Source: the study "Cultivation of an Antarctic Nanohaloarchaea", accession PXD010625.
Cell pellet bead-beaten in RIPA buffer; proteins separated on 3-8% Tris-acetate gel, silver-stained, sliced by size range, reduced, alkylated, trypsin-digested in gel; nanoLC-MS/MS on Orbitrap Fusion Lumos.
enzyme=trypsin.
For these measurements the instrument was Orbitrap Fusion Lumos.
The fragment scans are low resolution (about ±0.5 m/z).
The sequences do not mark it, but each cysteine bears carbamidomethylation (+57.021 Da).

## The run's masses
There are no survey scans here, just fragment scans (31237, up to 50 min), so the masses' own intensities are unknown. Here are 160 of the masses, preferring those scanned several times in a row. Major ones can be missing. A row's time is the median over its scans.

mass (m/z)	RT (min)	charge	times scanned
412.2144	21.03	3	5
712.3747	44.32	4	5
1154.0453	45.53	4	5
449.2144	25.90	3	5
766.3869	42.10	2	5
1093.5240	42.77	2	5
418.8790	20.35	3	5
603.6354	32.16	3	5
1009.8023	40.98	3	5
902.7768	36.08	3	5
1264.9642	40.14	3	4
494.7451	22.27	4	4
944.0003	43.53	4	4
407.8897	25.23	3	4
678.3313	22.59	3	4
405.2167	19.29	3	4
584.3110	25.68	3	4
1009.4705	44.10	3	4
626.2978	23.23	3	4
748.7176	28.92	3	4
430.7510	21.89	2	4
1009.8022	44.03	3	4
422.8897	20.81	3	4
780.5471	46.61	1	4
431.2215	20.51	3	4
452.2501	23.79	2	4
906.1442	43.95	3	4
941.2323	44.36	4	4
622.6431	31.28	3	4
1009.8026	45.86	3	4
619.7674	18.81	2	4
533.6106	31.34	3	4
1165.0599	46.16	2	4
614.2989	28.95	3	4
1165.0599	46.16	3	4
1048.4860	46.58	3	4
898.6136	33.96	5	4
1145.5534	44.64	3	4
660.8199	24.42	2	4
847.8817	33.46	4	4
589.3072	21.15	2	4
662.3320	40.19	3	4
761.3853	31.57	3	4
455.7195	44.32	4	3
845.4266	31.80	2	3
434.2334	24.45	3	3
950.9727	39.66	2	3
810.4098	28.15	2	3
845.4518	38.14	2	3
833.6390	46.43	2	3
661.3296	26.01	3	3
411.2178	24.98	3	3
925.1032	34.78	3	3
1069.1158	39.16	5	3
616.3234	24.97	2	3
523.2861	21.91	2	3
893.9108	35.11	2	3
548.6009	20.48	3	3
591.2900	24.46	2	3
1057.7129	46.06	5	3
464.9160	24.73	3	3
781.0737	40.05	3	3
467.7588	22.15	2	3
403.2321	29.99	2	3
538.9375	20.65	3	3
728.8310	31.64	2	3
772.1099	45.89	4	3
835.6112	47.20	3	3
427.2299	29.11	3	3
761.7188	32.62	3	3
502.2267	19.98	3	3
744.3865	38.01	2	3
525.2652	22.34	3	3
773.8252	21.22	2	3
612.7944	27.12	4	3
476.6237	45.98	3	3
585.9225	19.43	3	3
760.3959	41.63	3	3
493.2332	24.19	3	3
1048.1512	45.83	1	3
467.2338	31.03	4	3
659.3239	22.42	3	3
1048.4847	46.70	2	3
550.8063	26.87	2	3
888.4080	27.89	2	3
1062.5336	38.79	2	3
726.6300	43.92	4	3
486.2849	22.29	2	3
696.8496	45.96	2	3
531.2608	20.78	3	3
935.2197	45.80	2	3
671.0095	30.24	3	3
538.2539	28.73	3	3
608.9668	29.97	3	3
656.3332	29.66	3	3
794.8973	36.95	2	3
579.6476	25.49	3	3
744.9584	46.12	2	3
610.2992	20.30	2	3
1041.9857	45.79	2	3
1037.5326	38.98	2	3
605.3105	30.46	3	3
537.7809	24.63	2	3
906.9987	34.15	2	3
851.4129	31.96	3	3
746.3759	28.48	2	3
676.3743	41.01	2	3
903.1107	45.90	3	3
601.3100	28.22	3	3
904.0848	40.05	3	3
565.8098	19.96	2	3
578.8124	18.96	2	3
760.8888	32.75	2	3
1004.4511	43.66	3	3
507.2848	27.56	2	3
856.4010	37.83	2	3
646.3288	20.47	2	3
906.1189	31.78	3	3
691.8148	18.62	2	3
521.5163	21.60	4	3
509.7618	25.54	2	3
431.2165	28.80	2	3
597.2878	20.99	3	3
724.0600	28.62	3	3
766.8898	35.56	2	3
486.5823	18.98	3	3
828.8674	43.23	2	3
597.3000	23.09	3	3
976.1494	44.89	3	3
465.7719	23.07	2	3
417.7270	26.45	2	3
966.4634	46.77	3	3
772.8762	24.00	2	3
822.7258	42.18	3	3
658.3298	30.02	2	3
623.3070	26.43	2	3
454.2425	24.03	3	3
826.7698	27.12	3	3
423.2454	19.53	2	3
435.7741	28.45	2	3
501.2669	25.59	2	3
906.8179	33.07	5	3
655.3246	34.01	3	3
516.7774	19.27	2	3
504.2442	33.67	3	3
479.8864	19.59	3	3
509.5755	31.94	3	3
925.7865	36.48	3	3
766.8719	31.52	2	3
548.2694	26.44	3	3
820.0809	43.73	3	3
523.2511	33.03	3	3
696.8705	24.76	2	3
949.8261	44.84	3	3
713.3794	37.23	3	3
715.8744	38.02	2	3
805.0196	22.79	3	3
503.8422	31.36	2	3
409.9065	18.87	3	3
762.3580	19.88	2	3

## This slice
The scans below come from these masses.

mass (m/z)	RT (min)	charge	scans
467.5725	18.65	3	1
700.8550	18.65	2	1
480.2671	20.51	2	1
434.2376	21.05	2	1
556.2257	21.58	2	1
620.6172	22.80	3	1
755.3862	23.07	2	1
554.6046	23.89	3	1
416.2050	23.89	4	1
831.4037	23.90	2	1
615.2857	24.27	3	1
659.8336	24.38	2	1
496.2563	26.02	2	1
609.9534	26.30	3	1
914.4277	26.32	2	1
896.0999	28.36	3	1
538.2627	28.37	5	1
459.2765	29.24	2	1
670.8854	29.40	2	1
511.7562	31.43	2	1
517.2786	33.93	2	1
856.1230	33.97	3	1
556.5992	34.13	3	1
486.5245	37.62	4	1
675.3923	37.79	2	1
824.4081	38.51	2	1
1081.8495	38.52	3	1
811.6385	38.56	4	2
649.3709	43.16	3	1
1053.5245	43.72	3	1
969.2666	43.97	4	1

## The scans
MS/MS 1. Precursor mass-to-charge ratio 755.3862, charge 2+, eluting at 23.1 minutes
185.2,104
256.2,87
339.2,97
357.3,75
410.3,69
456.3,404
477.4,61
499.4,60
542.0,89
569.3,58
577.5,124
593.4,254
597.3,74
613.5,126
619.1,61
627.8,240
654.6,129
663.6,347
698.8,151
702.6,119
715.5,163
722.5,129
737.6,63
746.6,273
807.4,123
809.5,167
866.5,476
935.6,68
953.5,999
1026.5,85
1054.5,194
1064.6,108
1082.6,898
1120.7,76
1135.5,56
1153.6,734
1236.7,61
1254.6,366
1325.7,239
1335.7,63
Call: LAATAESGSEHPLAR (99%)
Annotated peaks: 185.2 (b(2)) | 256.2 (b(3)) | 339.2 (b(4)-H2O) | 357.3 (b(4)) | 410.3 (b(5)-H2O) | 456.3 (y(4)) | 477.4 (y(9)^2) | 542.0 (y(10)^2) | 577.5 (y(11)^2) | 593.4 (y(5)) | 627.8 (y(12)^2) | 654.6 (y(13)-H2O^2) | 663.6 (y(13)^2) | 698.8 (y(14)^2) | 722.5 (y(6)) | 746.6 (p-H2O^2) | 809.5 (y(7)) | 866.5 (y(8)) | 935.6 (y(9)-H2O) | 953.5 (y(9)) | 1026.5 (a(11)) | 1054.5 (b(11)) | 1064.6 (y(10)-H2O) | 1082.6 (y(10)) | 1135.5 (y(11)-H2O) | 1153.6 (y(11)) | 1254.6 (y(12)) | 1325.7 (y(13)) | 1335.7 (b(14))

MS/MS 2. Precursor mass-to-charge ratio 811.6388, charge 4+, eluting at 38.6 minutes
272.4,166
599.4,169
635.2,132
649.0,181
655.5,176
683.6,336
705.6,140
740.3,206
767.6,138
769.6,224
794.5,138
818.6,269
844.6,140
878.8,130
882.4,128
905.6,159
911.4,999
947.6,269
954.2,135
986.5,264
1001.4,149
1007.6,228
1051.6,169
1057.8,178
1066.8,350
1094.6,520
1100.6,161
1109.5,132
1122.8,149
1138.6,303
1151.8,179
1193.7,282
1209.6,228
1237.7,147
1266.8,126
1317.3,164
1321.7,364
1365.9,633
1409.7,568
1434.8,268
Call: TADPEPTDDGQSRENPVLQVFEYHVFPR (99%)
Annotated peaks: 272.4 (y(2)) | 655.5 (y(5)) | 767.6 (y(12)^2) | 818.6 (y(6)) | 878.8 (y(22)^3) | 905.6 (b(17)^2) | 947.6 (y(7)) | 954.2 (y(24)^3) | 986.5 (y(25)^3) | 1066.8 (b(20)-H2O^2) | 1094.6 (y(8)) | 1109.5 (b(11)-H2O) | 1151.8 (y(19)^2) | 1193.7 (y(9)) | 1209.6 (y(20)^2) | 1266.8 (y(21)^2) | 1317.3 (y(22)^2) | 1321.7 (y(10)) | 1365.9 (y(23)^2) | 1434.8 (y(11))

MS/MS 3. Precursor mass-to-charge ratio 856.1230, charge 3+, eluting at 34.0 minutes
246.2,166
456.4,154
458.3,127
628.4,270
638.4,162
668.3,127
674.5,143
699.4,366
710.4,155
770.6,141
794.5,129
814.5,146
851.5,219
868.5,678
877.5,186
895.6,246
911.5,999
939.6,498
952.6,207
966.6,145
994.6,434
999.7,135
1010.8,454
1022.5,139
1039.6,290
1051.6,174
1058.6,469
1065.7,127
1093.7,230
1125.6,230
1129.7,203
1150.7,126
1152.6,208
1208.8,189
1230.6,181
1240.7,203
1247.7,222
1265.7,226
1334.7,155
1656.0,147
Call: VLRPGDGVTVVGDATAFPDAPVGEVK (99%)
Annotated peaks: 246.2 (y(2)) | 456.4 (y(9)^2) | 628.4 (y(6)) | 638.4 (b(6)) | 699.4 (y(7)) | 710.4 (b(15)-H2O^2) | 794.5 (b(8)) | 814.5 (y(8)) | 895.6 (b(9)) | 911.5 (y(9)) | 966.6 (a(10)) | 994.6 (b(10)) | 1022.5 (y(21)^2) | 1058.6 (y(10)) | 1065.7 (a(11)) | 1093.7 (b(11)) | 1129.7 (y(11)) | 1150.7 (b(12)) | 1230.6 (y(12)) | 1247.7 (b(13)-H2O) | 1265.7 (b(13)) | 1656.0 (b(17))

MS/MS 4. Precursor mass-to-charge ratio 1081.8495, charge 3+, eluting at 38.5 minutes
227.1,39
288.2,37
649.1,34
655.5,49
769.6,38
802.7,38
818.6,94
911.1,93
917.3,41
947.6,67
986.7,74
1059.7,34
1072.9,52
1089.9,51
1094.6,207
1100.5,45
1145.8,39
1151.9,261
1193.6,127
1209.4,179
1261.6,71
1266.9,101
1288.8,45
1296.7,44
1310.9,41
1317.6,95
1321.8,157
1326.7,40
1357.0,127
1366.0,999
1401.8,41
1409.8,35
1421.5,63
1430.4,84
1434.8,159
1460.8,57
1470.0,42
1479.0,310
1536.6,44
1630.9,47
The same neutral mass as scan 2, at another charge and at about the same time. Shared peaks include scan 2's y(9), y(10), y(11), y(19)^2, y(20)^2, y(21)^2, y(22)^2 and y(23)^2.
Call: TADPEPTDDGQSRENPVLQVFEYHVFPR (99%)
Annotated peaks: 288.2 (b(3)) | 655.5 (y(5)) | 818.6 (y(6)) | 911.1 (y(23)^3) | 947.6 (y(7)) | 1094.6 (y(8)) | 1151.9 (y(19)^2) | 1193.6 (y(9)) | 1209.4 (y(20)^2) | 1266.9 (y(21)^2) | 1317.6 (y(22)^2) | 1321.8 (y(10)) | 1357.0 (y(23)-H2O^2) | 1366.0 (y(23)^2) | 1430.4 (y(24)^2) | 1434.8 (y(11)) | 1470.0 (y(25)-H2O^2) | 1479.0 (y(25)^2) | 1536.6 (y(26)^2) | 1630.9 (y(13))

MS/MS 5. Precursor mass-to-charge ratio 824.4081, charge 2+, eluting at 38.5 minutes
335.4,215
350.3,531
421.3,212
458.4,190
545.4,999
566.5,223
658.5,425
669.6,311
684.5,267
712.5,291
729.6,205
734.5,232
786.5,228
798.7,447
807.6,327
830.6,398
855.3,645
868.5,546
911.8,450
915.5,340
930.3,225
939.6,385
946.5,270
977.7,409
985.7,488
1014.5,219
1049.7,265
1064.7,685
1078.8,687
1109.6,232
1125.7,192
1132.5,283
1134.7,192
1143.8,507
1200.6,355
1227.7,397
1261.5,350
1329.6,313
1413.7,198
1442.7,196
Call: AYDAYSFTALPIMGK (99%)
Annotated peaks: 335.4 (y(3)) | 350.3 (b(3)) | 421.3 (b(4)) | 545.4 (y(5)) | 658.5 (y(6)) | 712.5 (y(7)-NH3) | 729.6 (y(7)) | 830.6 (y(8)) | 977.7 (y(9)) | 1064.7 (y(10)) | 1200.6 (b(11)) | 1227.7 (y(11)) | 1413.7 (y(13))

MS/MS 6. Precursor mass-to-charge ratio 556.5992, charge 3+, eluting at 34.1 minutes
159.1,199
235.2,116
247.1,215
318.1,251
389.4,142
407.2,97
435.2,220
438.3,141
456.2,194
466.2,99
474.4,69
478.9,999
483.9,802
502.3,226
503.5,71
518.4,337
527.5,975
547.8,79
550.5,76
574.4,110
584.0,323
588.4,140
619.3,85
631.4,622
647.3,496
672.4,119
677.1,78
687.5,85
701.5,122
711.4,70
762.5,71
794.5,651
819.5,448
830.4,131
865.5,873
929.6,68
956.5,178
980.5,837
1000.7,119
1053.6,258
Call: EGEWLPHGDPDFLR (99%)
Annotated peaks: 435.2 (y(3)) | 474.4 (a(4)) | 478.9 (y(8)^2) | 502.3 (b(4)) | 503.5 (b(4) M+1) | 527.5 (y(9)^2) | 550.5 (y(4)) | 584.0 (y(10)^2) | 647.3 (y(5)) | 677.1 (y(11)^2) | 762.5 (y(6)) | 819.5 (y(7)) | 956.5 (y(8)) | 1053.6 (y(9))

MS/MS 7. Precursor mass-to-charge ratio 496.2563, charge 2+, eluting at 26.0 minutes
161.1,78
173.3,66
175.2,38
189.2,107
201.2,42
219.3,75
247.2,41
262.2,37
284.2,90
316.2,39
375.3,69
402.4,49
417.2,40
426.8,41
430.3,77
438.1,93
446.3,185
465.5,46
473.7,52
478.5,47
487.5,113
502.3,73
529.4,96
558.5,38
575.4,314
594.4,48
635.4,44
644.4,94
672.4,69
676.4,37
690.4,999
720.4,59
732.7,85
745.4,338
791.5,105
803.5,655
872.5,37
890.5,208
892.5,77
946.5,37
Call: TSIDEAISR (99%)
Annotated peaks: 161.1 (a(2)) | 175.2 (y(1)) | 189.2 (b(2)) | 262.2 (y(2)) | 284.2 (b(3)-H2O) | 375.3 (y(3)) | 402.4 (y(7)^2) | 417.2 (b(4)) | 446.3 (y(4)) | 487.5 (p-H2O^2) | 575.4 (y(5)) | 672.4 (y(6)-H2O) | 690.4 (y(6)) | 803.5 (y(7)) | 872.5 (y(8)-H2O) | 890.5 (y(8))

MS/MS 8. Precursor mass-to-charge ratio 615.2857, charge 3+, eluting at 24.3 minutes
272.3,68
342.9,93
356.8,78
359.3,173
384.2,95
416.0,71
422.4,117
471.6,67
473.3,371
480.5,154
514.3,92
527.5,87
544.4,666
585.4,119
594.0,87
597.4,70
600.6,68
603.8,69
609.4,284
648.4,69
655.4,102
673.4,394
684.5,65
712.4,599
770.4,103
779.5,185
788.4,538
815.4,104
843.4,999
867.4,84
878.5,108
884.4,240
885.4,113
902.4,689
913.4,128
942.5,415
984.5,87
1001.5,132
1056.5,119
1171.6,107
Call: AGM[+15.9949]THVVMVNDEANSPR (95%)
Annotated peaks: 272.3 (y(2)) | 356.8 (b(7)^2) | 359.3 (y(3)) | 422.4 (b(8)^2) | 471.6 (b(9)^2) | 473.3 (y(4)) | 514.3 (b(5)) | 544.4 (y(5)) | 585.4 (a(6)) | 609.4 (p-H2O^3) | 655.4 (y(6)-H2O) | 673.4 (y(6)) | 684.5 (a(7)) | 712.4 (b(7)) | 770.4 (y(7)-H2O) | 788.4 (y(7)) | 843.4 (b(8)) | 884.4 (y(8)-H2O) | 885.4 (y(8)-H2O M+1) | 902.4 (y(8)) | 942.5 (b(9)) | 984.5 (y(9)-NH3) | 1001.5 (y(9)) | 1056.5 (b(10)) | 1171.6 (b(11))

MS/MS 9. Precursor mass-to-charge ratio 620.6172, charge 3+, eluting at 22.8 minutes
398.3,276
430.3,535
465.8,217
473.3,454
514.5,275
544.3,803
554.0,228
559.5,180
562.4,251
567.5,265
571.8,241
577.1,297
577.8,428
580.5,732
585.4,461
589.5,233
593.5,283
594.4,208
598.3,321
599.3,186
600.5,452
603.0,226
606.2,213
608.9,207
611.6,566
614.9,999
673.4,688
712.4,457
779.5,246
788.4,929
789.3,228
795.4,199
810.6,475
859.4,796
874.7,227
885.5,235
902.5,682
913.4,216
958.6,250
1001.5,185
Compared with scan 8, this peptide measures about 15.99 Da heavier. Recurring here: scan 8's b(7), y(4), y(5), y(6), y(7), y(8) and y(9). Moved by the same mass, divided by the ion's charge: scan 8's b(8) to 859.4, b(8)^2 to 430.3, b(9) to 958.6.
Call: AGM[+15.9949]THVVM[+15.9949]VNDEANSPR (99%)
Annotated peaks: 430.3 (b(8)^2) | 473.3 (y(4)) | 544.3 (y(5)) | 614.9 (p-H2O^3) | 673.4 (y(6)) | 712.4 (b(7)) | 788.4 (y(7)) | 789.3 (y(7) M+1) | 859.4 (b(8)) | 885.5 (y(8)-NH3) | 902.5 (y(8)) | 958.6 (b(9)) | 1001.5 (y(9))

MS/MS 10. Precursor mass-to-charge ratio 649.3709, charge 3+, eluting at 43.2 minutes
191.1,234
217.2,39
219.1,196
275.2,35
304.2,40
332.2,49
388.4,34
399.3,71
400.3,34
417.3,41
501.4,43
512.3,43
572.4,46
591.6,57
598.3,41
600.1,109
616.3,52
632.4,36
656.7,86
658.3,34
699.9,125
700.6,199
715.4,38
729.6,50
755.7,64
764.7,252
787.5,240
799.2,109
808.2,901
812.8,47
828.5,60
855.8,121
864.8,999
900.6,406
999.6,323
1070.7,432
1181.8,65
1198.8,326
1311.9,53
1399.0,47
Call: SMLSESLQAVISQALLKK (99%)
Annotated peaks: 191.1 (a(2)) | 219.1 (b(2)) | 275.2 (y(2)) | 304.2 (a(3)) | 332.2 (b(3)) | 388.4 (y(3)) | 501.4 (y(4)) | 572.4 (y(5)) | 600.1 (y(11)^2) | 656.7 (y(12)^2) | 699.9 (y(13)^2) | 700.6 (y(6)) | 755.7 (y(14)-H2O^2) | 764.7 (y(14)^2) | 787.5 (y(7)) | 799.2 (y(15)-H2O^2) | 808.2 (y(15)^2) | 855.8 (y(16)-H2O^2) | 864.8 (y(16)^2) | 900.6 (y(8)) | 999.6 (y(9)) | 1070.7 (y(10)) | 1181.8 (y(11)-NH3) | 1198.8 (y(11)) | 1311.9 (y(12)) | 1399.0 (y(13))

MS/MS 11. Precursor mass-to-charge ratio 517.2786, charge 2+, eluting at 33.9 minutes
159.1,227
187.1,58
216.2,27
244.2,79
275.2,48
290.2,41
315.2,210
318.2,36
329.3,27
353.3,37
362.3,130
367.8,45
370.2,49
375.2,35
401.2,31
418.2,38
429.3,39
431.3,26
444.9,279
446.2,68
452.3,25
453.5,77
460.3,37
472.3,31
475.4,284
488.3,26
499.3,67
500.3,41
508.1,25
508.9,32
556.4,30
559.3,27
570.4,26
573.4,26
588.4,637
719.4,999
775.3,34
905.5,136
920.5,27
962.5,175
Call: AGWMIISGAK (99%)
Annotated peaks: 159.1 (imm W) | 275.2 (y(3)) | 315.2 (b(3)) | 362.3 (y(4)) | 418.2 (a(4)) | 446.2 (b(4)) | 475.4 (y(5)) | 559.3 (b(5)) | 570.4 (y(6)-H2O) | 588.4 (y(6)) | 719.4 (y(7)) | 905.5 (y(8)) | 962.5 (y(9))

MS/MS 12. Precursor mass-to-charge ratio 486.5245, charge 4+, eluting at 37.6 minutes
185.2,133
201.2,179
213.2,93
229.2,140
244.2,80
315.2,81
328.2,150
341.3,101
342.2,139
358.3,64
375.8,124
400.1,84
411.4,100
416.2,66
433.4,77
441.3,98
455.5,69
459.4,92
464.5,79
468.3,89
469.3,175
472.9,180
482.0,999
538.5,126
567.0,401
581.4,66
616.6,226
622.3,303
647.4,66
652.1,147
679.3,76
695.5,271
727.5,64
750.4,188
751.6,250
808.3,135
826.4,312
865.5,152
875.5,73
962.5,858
Call: VLDLLSAVGLPDKHYFR (99%)
Annotated peaks: 185.2 (a(2)) | 213.2 (b(2)) | 328.2 (b(3)) | 375.8 (y(5)^2) | 411.4 (y(10)^3) | 433.4 (y(6)^2) | 441.3 (b(4)) | 468.3 (y(3)-NH3) | 538.5 (y(8)^2) | 567.0 (y(9)^2) | 616.6 (y(10)^2) | 622.3 (y(4)) | 652.1 (y(11)^2) | 695.5 (y(12)^2) | 750.4 (y(5)) | 808.3 (y(14)^2) | 865.5 (y(6)) | 962.5 (y(7))

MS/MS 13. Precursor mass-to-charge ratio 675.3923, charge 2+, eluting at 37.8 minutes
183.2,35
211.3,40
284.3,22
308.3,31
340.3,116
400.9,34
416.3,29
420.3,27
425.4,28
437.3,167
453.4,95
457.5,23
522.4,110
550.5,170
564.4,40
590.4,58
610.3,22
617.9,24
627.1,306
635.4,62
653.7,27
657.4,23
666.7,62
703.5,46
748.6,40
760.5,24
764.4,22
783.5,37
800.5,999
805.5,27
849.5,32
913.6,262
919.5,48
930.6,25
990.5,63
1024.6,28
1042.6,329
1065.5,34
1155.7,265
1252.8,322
Call: PPLELPLGLGTSR (99%)
Annotated peaks: 308.3 (b(3)) | 400.9 (y(8)^2) | 420.3 (y(4)) | 437.3 (b(4)) | 457.5 (y(9)^2) | 550.5 (b(5)) | 590.4 (y(6)) | 617.9 (y(12)-H2O^2) | 627.1 (y(12)^2) | 666.7 (p-H2O^2) | 703.5 (y(7)) | 760.5 (b(7)) | 783.5 (y(8)-NH3) | 800.5 (y(8)) | 913.6 (y(9)) | 930.6 (b(9)) | 1024.6 (y(10)-H2O) | 1042.6 (y(10)) | 1155.7 (y(11)) | 1252.8 (y(12))

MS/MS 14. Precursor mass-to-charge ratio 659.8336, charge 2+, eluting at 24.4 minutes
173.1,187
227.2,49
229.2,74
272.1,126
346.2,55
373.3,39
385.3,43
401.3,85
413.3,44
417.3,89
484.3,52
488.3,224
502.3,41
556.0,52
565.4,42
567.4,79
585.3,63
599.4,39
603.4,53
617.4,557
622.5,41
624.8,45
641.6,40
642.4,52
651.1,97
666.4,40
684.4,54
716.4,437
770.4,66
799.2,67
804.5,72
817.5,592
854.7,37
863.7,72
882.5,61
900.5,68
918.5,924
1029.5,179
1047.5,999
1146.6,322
Call: TAVETTVEAANGR (99%)
Annotated peaks: 173.1 (b(2)) | 272.1 (b(3)) | 346.2 (y(3)) | 373.3 (a(4)) | 401.3 (b(4)) | 417.3 (y(4)) | 484.3 (b(5)-H2O) | 488.3 (y(5)) | 502.3 (b(5)) | 585.3 (b(6)-H2O) | 599.4 (y(6)-H2O) | 603.4 (b(6)) | 617.4 (y(6)) | 651.1 (p-H2O^2) | 684.4 (b(7)-H2O) | 716.4 (y(7)) | 817.5 (y(8)) | 900.5 (y(9)-H2O) | 918.5 (y(9)) | 1029.5 (y(10)-H2O) | 1047.5 (y(10)) | 1146.6 (y(11))

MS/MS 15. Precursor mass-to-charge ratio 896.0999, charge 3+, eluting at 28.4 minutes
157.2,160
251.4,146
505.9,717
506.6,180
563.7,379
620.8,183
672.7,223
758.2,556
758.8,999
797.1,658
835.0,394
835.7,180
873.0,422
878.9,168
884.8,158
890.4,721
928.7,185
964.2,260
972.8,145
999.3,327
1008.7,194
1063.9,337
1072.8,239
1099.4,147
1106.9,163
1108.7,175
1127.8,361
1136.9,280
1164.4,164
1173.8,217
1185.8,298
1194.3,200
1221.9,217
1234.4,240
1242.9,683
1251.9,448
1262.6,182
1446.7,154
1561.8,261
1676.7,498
Call: ALDDGAEAAVVYRDDDVSHADRLGR (90%)
Annotated peaks: 157.2 (a(2) or y(1)-H2O) | 251.4 (y(4)^2) | 505.9 (y(9)^2) | 563.7 (y(10)^2) | 620.8 (y(11)^2) | 672.7 (y(18)^3) | 758.2 (y(21)^3) | 835.0 (y(23)^3) | 890.4 (p-H2O^3) | 972.8 (y(17)^2) | 1072.8 (y(19)^2) | 1099.4 (y(20)-H2O^2 or y(20)-NH3^2) | 1136.9 (y(21)^2) | 1194.3 (y(22)^2) | 1251.9 (y(23)^2) | 1446.7 (b(14)) | 1561.8 (b(15)) | 1676.7 (b(16))

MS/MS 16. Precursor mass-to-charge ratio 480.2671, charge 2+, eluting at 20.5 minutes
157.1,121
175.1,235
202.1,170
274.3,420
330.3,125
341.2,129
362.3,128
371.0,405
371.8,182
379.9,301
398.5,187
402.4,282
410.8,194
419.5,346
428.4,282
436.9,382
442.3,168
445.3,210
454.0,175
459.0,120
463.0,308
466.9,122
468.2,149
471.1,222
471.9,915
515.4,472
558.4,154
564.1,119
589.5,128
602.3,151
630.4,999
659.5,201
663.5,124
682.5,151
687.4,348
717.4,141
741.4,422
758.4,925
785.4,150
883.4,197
Call: EISDIARR (65%)
Annotated peaks: 157.1 (y(1)-H2O) | 175.1 (y(1)) | 330.3 (b(3)) | 402.4 (y(3)) | 445.3 (b(4)) | 515.4 (y(4)) | 558.4 (b(5)) | 630.4 (y(5)) | 717.4 (y(6)) | 785.4 (b(7))

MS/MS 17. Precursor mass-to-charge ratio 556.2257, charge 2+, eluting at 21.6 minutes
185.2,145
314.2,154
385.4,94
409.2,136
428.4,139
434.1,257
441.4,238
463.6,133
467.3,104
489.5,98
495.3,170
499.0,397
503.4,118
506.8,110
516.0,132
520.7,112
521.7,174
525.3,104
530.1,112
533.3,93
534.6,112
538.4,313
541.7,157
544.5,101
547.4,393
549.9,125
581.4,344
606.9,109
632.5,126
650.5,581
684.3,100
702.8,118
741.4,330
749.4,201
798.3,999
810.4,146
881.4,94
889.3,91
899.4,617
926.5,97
Call: DPTGCGDAYR (95%)
Annotated peaks: 185.2 (a(2)) | 314.2 (b(3)) | 409.2 (y(3)) | 499.0 (y(9)^2) | 547.4 (p-H2O^2) | 581.4 (y(5)) | 741.4 (y(6)) | 798.3 (y(7)) | 881.4 (y(8)-H2O) | 899.4 (y(8))

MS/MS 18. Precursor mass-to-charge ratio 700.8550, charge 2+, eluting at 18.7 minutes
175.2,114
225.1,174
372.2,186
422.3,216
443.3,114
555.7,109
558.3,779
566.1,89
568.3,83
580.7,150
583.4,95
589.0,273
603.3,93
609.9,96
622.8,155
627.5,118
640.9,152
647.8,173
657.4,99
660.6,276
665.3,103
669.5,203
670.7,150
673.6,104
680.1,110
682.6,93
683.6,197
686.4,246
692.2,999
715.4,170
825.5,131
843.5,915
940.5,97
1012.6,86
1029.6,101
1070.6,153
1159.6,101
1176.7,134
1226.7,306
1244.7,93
Call: SHFADKPASERR (99%)
Annotated peaks: 175.2 (y(1)) | 225.1 (b(2)) | 372.2 (b(3)) | 422.3 (y(7)^2) | 443.3 (b(4)) | 558.3 (b(5)) | 589.0 (y(10)^2) | 657.4 (y(11)^2) | 686.4 (b(6)) | 692.2 (p-H2O^2) | 715.4 (y(6)) | 825.5 (y(7)-H2O) | 843.5 (y(7)) | 940.5 (y(8)-H2O) | 1012.6 (y(9)-NH3) | 1029.6 (y(9)) | 1070.6 (b(10)) | 1159.6 (y(10)-NH3) | 1176.7 (y(10)) | 1226.7 (b(11))

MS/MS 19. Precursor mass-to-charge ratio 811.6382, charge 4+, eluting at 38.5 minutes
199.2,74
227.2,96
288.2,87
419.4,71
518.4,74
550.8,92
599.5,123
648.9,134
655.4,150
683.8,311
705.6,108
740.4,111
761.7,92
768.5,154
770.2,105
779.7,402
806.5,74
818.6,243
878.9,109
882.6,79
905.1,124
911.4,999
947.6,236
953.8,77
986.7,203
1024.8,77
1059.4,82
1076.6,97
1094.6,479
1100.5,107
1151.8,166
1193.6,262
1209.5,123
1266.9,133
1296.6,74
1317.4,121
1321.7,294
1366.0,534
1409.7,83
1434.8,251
Same precursor as scan 2 and at about the same time. The peaks in common include scan 2's y(10), y(11), y(19)^2, y(20)^2, y(21)^2, y(22)^2, y(22)^3 and y(23)^2.
Call: TADPEPTDDGQSRENPVLQVFEYHVFPR (99%)
Annotated peaks: 288.2 (b(3)) | 419.4 (y(3)) | 518.4 (y(4)) | 655.4 (y(5)) | 768.5 (y(19)^3) | 806.5 (y(20)^3) | 818.6 (y(6)) | 878.9 (y(22)^3) | 947.6 (y(7)) | 1024.8 (y(26)^3) | 1059.4 (y(17)^2) | 1076.6 (y(8)-H2O) | 1094.6 (y(8)) | 1151.8 (y(19)^2) | 1193.6 (y(9)) | 1209.5 (y(20)^2) | 1266.9 (y(21)^2) | 1317.4 (y(22)^2) | 1321.7 (y(10)) | 1366.0 (y(23)^2) | 1434.8 (y(11))

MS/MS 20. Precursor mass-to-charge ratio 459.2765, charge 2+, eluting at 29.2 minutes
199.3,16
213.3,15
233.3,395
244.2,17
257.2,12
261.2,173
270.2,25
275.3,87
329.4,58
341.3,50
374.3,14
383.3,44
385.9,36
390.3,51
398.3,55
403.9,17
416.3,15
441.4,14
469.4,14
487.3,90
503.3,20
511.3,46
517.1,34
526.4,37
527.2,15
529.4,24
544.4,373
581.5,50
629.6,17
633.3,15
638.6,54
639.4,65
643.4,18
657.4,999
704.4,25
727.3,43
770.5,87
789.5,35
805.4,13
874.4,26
Call: PYLGLLNK (99%)
Annotated peaks: 233.3 (a(2)) | 261.2 (y(2) or b(2)) | 329.4 (y(6)^2) | 487.3 (y(4)) | 544.4 (y(5)) | 657.4 (y(6))

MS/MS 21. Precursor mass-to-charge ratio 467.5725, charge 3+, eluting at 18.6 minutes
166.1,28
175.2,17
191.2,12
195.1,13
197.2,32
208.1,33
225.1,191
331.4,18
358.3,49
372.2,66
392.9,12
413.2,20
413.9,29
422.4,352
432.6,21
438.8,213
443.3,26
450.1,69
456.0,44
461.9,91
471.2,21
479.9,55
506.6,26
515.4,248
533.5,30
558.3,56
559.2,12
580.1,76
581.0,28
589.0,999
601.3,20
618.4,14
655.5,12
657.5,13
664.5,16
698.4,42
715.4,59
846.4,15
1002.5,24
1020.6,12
The same neutral mass as scan 18, in a different charge state and at about the same time. The peaks in common include that scan's b(2), b(3), b(4), b(5), y(6), y(7)^2 and y(10)^2.
Call: SHFADKPASERR (99%)
Annotated peaks: 166.1 (y(2)^2) | 197.2 (a(2)) | 225.1 (b(2)) | 358.3 (y(6)^2) | 372.2 (b(3)) | 422.4 (y(7)^2) | 438.8 (y(11)^3) | 443.3 (b(4)) | 461.9 (p-H2O^3) | 479.9 (y(8)^2) | 515.4 (y(9)^2) | 558.3 (b(5)) | 559.2 (b(5) M+1) | 589.0 (y(10)^2) | 698.4 (y(6)-NH3) | 715.4 (y(6))

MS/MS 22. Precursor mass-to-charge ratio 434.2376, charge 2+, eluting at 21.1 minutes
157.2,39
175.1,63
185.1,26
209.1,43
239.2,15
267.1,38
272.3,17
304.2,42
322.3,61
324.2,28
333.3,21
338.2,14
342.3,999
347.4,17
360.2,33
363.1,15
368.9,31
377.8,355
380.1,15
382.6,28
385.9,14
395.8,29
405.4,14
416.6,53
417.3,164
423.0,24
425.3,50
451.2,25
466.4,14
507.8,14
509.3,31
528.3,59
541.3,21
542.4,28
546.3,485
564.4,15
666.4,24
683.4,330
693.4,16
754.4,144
Call: LAHELER (95%)
Annotated peaks: 175.1 (y(1)) | 185.1 (b(2)) | 322.3 (b(3)) | 342.3 (y(5)^2) | 377.8 (y(6)^2) | 417.3 (y(3)) | 425.3 (p-H2O^2) | 451.2 (b(4)) | 528.3 (y(4)-H2O) | 546.3 (y(4)) | 564.4 (b(5)) | 666.4 (y(5)-NH3) | 683.4 (y(5)) | 693.4 (b(6)) | 754.4 (y(6))

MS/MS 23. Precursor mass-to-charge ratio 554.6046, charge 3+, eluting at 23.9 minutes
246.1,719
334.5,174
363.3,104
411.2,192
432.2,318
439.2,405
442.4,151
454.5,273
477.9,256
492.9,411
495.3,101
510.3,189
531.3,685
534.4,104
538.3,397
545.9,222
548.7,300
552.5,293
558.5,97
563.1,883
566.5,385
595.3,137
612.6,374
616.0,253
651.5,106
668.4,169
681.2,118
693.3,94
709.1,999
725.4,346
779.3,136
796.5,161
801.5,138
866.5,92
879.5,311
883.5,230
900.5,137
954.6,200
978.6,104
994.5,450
Call: IDDHVGAASAGHVADAR (99%)
Annotated peaks: 246.1 (y(2)) | 363.3 (y(7)^2) | 411.2 (b(13)^3) | 432.2 (y(4)) | 442.4 (y(9)^2) | 477.9 (y(10)^2) | 531.3 (y(5)) | 548.7 (p-H2O^3) | 566.5 (b(12)^2) | 616.0 (b(13)^2) | 668.4 (y(6)) | 709.1 (b(15)^2) | 725.4 (y(7)) | 779.3 (b(8)) | 796.5 (y(8)) | 866.5 (b(9)) | 883.5 (y(9)) | 954.6 (y(10)) | 994.5 (b(11))

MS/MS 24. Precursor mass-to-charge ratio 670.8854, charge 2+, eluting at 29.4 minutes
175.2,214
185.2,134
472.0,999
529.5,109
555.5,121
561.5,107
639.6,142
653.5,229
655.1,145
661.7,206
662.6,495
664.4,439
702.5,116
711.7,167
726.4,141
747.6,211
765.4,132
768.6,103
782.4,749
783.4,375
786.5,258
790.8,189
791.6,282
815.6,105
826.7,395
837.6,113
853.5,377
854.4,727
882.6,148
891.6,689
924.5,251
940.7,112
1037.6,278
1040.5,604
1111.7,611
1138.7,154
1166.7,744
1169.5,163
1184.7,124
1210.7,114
Call: IVADRLANALER (99%)
Annotated peaks: 175.2 (y(1)) | 185.2 (a(2)) | 472.0 (y(8)^2) | 529.5 (y(9)^2) | 555.5 (b(5)) | 786.5 (y(7)) | 853.5 (b(8)) | 924.5 (b(9)) | 1037.6 (b(10)) | 1040.5 (y(9)-NH3) | 1111.7 (y(10)-NH3) | 1138.7 (a(11)) | 1166.7 (b(11)) | 1210.7 (y(11)-NH3)

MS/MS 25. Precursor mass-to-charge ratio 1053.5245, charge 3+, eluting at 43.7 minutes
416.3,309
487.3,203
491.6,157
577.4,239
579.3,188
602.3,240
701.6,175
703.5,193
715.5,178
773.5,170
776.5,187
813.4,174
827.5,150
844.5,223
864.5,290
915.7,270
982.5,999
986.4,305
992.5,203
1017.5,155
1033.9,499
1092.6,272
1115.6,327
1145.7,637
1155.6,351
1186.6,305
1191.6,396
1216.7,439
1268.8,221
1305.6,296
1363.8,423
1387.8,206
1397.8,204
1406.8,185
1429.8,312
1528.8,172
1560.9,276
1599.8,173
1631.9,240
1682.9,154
Call: YGGAMVGDVNQVLTYGGIFAYPALVDAPDGK (90%)
Annotated peaks: 416.3 (y(4)) | 487.3 (y(5)) | 579.3 (b(6)) | 602.3 (y(6)) | 701.6 (y(7)) | 703.5 (b(14)^2) | 813.4 (b(16)^2) | 982.5 (y(10)) | 1033.9 (y(20)^2) | 1092.6 (b(11)) | 1145.7 (y(11)) | 1191.6 (b(12)) | 1216.7 (y(12)) | 1363.8 (y(13)) | 1387.8 (b(14)-H2O) | 1682.9 (b(17))

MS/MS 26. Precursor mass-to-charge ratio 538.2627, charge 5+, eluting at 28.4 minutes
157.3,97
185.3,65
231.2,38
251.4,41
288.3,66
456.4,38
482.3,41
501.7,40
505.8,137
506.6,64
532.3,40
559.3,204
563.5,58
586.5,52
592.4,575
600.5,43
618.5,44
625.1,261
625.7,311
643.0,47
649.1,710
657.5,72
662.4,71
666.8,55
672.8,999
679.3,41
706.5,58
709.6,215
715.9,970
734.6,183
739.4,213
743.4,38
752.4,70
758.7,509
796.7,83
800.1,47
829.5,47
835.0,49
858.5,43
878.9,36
Call: ALDDGAEAAVVYRDDDVSHADRLGR isolated at M+1 (99%)
Annotated peaks: 157.3 (a(2) or y(1)-H2O) | 185.3 (b(2)) | 251.4 (y(4)^2) | 456.4 (y(8)^2) | 505.8 (y(9)^2) | 559.3 (y(14)^3) | 563.5 (y(10)^2) | 592.4 (y(15)^3) | 625.1 (y(16)^3) | 649.1 (y(17)^3) | 672.8 (y(18)^3) | 709.6 (y(19)-H2O^3) | 739.4 (y(20)^3) | 743.4 (b(8)) | 796.7 (y(22)^3)

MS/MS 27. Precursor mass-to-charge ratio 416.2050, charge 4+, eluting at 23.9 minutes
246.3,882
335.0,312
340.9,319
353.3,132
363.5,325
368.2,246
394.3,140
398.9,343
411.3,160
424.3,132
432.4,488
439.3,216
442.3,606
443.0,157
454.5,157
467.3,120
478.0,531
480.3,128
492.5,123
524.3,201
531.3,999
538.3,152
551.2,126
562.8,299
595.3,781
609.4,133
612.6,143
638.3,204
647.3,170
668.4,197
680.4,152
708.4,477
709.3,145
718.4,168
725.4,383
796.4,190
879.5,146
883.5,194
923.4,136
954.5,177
The same neutral mass as scan 23, at another charge and at about the same time. Shared peaks include that scan's y(6), y(7), y(7)^2, y(8), y(9), y(9)^2, y(10) and y(10)^2.
Call: IDDHVGAASAGHVADAR (99%)
Annotated peaks: 246.3 (y(2)) | 335.0 (y(6)^2) | 363.5 (y(7)^2) | 398.9 (y(8)^2) | 432.4 (y(4)) | 442.3 (y(9)^2) | 478.0 (y(10)^2) | 531.3 (y(5)) | 668.4 (y(6)) | 680.4 (a(7)) | 708.4 (b(7)) | 709.3 (b(7) M+1) | 725.4 (y(7)) | 796.4 (y(8)) | 883.5 (y(9)) | 954.5 (y(10))

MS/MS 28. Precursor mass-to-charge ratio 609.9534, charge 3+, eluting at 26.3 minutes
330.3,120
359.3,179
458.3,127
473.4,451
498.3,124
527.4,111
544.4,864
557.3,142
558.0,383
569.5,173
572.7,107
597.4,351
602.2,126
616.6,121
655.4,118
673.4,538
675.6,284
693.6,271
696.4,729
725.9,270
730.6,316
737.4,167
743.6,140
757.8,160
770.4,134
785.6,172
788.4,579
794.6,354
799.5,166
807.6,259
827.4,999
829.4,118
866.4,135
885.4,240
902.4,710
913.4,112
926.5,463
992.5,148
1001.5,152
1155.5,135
Compared with scan 8, this peptide measures about 16.00 Da lighter. Recurring here: that scan's y(3), y(4), y(5), y(6), y(7), y(8) and y(9). Moved by the same mass: that scan's b(5) to 498.3, b(7) to 696.4, b(9) to 926.5, b(11) to 1155.5.
Call: AGMTHVVMVNDEANSPR (99%)
Annotated peaks: 359.3 (y(3)) | 473.4 (y(4)) | 498.3 (b(5)) | 527.4 (y(5)-NH3) | 544.4 (y(5)) | 558.0 (y(10)-H2O^2) | 569.5 (b(11)-H2O^2) | 597.4 (b(6)) | 616.6 (y(11)^2) | 655.4 (y(6)-H2O) | 673.4 (y(6)) | 696.4 (b(7)) | 788.4 (y(7)) | 827.4 (b(8) or b(16)^2) | 885.4 (y(8)-NH3) | 902.4 (y(8)) | 926.5 (b(9)) | 1001.5 (y(9)) | 1155.5 (b(11))

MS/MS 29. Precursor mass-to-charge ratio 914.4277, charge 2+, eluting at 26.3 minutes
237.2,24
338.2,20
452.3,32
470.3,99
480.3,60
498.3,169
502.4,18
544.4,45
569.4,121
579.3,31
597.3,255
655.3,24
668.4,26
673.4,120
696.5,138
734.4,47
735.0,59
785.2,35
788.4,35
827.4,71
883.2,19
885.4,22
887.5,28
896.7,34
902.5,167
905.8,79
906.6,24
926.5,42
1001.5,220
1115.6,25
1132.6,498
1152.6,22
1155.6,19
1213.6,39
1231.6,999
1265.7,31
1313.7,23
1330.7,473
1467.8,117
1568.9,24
Same neutral mass as scan 28, in a different charge state and at about the same time. Shared peaks include scan 28's b(7), b(9), b(11), y(5), y(6), y(7), y(8) and y(9).
Call: AGMTHVVMVNDEANSPR (99%)
Annotated peaks: 470.3 (a(5)) | 480.3 (b(5)-H2O) | 498.3 (b(5)) | 544.4 (y(5)) | 569.4 (a(6)) | 579.3 (b(6)-H2O) | 597.3 (b(6)) | 655.3 (y(6)-H2O) | 668.4 (a(7)) | 673.4 (y(6)) | 696.5 (b(7)) | 734.4 (y(13)^2) | 785.2 (y(14)^2) | 788.4 (y(7)) | 827.4 (b(8)) | 885.4 (y(8)-NH3) | 902.5 (y(8)) | 926.5 (b(9)) | 1001.5 (y(9)) | 1115.6 (y(10)-NH3) | 1132.6 (y(10)) | 1155.6 (b(11)) | 1213.6 (y(11)-H2O) | 1231.6 (y(11)) | 1313.7 (y(12)-NH3) | 1330.7 (y(12)) | 1467.8 (y(13)) | 1568.9 (y(14))

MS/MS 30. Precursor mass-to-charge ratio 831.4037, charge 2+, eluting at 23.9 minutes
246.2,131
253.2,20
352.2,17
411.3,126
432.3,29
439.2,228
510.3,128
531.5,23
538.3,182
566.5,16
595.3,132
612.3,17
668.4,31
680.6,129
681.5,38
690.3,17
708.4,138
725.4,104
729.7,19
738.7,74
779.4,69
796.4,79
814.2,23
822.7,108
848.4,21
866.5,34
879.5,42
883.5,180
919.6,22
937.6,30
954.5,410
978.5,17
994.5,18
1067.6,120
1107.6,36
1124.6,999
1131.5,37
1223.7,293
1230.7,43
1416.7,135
The same neutral mass as scan 23, at another charge and at about the same time. Shared peaks include scan 23's y(2), y(4), y(5), y(6), y(7), y(8), y(9) and y(10).
Call: IDDHVGAASAGHVADAR (98%)
Annotated peaks: 246.2 (y(2)) | 432.3 (y(4)) | 531.5 (y(5)) | 668.4 (y(6)) | 690.3 (b(7)-H2O) | 708.4 (b(7)) | 725.4 (y(7)) | 796.4 (y(8)) | 822.7 (p-H2O^2) | 848.4 (b(9)-H2O) | 883.5 (y(9)) | 919.6 (b(10)-H2O) | 954.5 (y(10)) | 994.5 (b(11)) | 1131.5 (b(12)) | 1230.7 (b(13)) | 1416.7 (b(15))

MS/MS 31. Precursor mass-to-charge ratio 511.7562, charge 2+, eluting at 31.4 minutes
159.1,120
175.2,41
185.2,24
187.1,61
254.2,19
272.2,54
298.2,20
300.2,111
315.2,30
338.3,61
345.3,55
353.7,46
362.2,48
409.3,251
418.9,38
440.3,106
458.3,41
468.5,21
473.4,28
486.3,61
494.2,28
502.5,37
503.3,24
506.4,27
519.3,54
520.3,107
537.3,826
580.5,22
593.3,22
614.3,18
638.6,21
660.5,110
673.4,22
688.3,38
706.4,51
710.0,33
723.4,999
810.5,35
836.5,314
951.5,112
Call: ADLWQAYR (99%)
Annotated peaks: 175.2 (y(1)) | 187.1 (b(2)) | 272.2 (a(3)) | 300.2 (b(3)) | 338.3 (y(2)) | 362.2 (y(5)^2) | 409.3 (y(3)) | 418.9 (y(6)^2) | 458.3 (a(4)) | 486.3 (b(4)) | 519.3 (y(4)-H2O) | 520.3 (y(4)-NH3) | 537.3 (y(4)) | 614.3 (b(5)) | 706.4 (y(5)-NH3) | 723.4 (y(5)) | 836.5 (y(6)) | 951.5 (y(7))

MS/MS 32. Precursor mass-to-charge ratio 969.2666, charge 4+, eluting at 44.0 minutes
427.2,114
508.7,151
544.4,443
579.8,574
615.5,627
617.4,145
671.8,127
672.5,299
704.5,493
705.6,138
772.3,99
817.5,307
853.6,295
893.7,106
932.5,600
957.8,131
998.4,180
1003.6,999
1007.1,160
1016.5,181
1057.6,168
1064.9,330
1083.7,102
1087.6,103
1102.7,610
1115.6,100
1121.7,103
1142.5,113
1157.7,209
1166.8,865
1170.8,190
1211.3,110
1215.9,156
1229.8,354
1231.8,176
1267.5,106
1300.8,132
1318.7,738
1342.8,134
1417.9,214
Call: SPVGLAASAVYAAALLSNEKVTQSQVSEVADISEVTIR (99%)
Annotated peaks: 544.4 (b(12)^2) | 617.4 (y(5)) | 704.5 (y(6)) | 705.6 (y(6) M+1) | 817.5 (y(7)) | 853.6 (b(10)) | 893.7 (b(19)^2) | 932.5 (y(8)) | 957.8 (b(20)^2) | 1003.6 (y(9)) | 1007.1 (b(21)^2) | 1016.5 (b(11)) | 1057.6 (b(22)^2) | 1064.9 (y(30)^3) | 1087.6 (b(12)) | 1102.7 (y(10)) | 1121.7 (b(23)^2) | 1157.7 (y(21)-H2O^2) | 1166.8 (y(21)^2) | 1231.8 (y(11)) | 1300.8 (y(12)-H2O) | 1318.7 (y(12)) | 1342.8 (b(15)) | 1417.9 (y(13))

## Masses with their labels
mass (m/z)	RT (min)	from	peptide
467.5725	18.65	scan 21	SHFADKPASERR
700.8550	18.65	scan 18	SHFADKPASERR
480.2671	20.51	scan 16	EISDIARR (uncertain)
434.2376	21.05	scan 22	LAHELER
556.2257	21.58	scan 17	DPTGCGDAYR
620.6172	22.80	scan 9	AGM[+15.9949]THVVM[+15.9949]VNDEANSPR
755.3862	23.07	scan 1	LAATAESGSEHPLAR
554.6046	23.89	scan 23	IDDHVGAASAGHVADAR
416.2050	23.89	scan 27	IDDHVGAASAGHVADAR
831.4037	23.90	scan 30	IDDHVGAASAGHVADAR
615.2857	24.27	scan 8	AGM[+15.9949]THVVMVNDEANSPR
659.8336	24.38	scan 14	TAVETTVEAANGR
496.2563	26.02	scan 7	TSIDEAISR
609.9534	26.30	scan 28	AGMTHVVMVNDEANSPR
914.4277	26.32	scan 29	AGMTHVVMVNDEANSPR
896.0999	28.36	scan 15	ALDDGAEAAVVYRDDDVSHADRLGR
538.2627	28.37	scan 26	ALDDGAEAAVVYRDDDVSHADRLGR isolated at M+1
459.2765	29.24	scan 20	PYLGLLNK
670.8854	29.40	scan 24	IVADRLANALER
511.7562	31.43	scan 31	ADLWQAYR
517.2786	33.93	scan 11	AGWMIISGAK
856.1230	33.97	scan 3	VLRPGDGVTVVGDATAFPDAPVGEVK
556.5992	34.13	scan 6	EGEWLPHGDPDFLR
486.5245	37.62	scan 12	VLDLLSAVGLPDKHYFR
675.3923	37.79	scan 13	PPLELPLGLGTSR
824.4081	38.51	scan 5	AYDAYSFTALPIMGK
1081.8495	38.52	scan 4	TADPEPTDDGQSRENPVLQVFEYHVFPR
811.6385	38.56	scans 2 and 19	TADPEPTDDGQSRENPVLQVFEYHVFPR
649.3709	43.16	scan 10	SMLSESLQAVISQALLKK
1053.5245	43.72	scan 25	YGGAMVGDVNQVLTYGGIFAYPALVDAPDGK
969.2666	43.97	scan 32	SPVGLAASAVYAAALLSNEKVTQSQVSEVADISEVTIR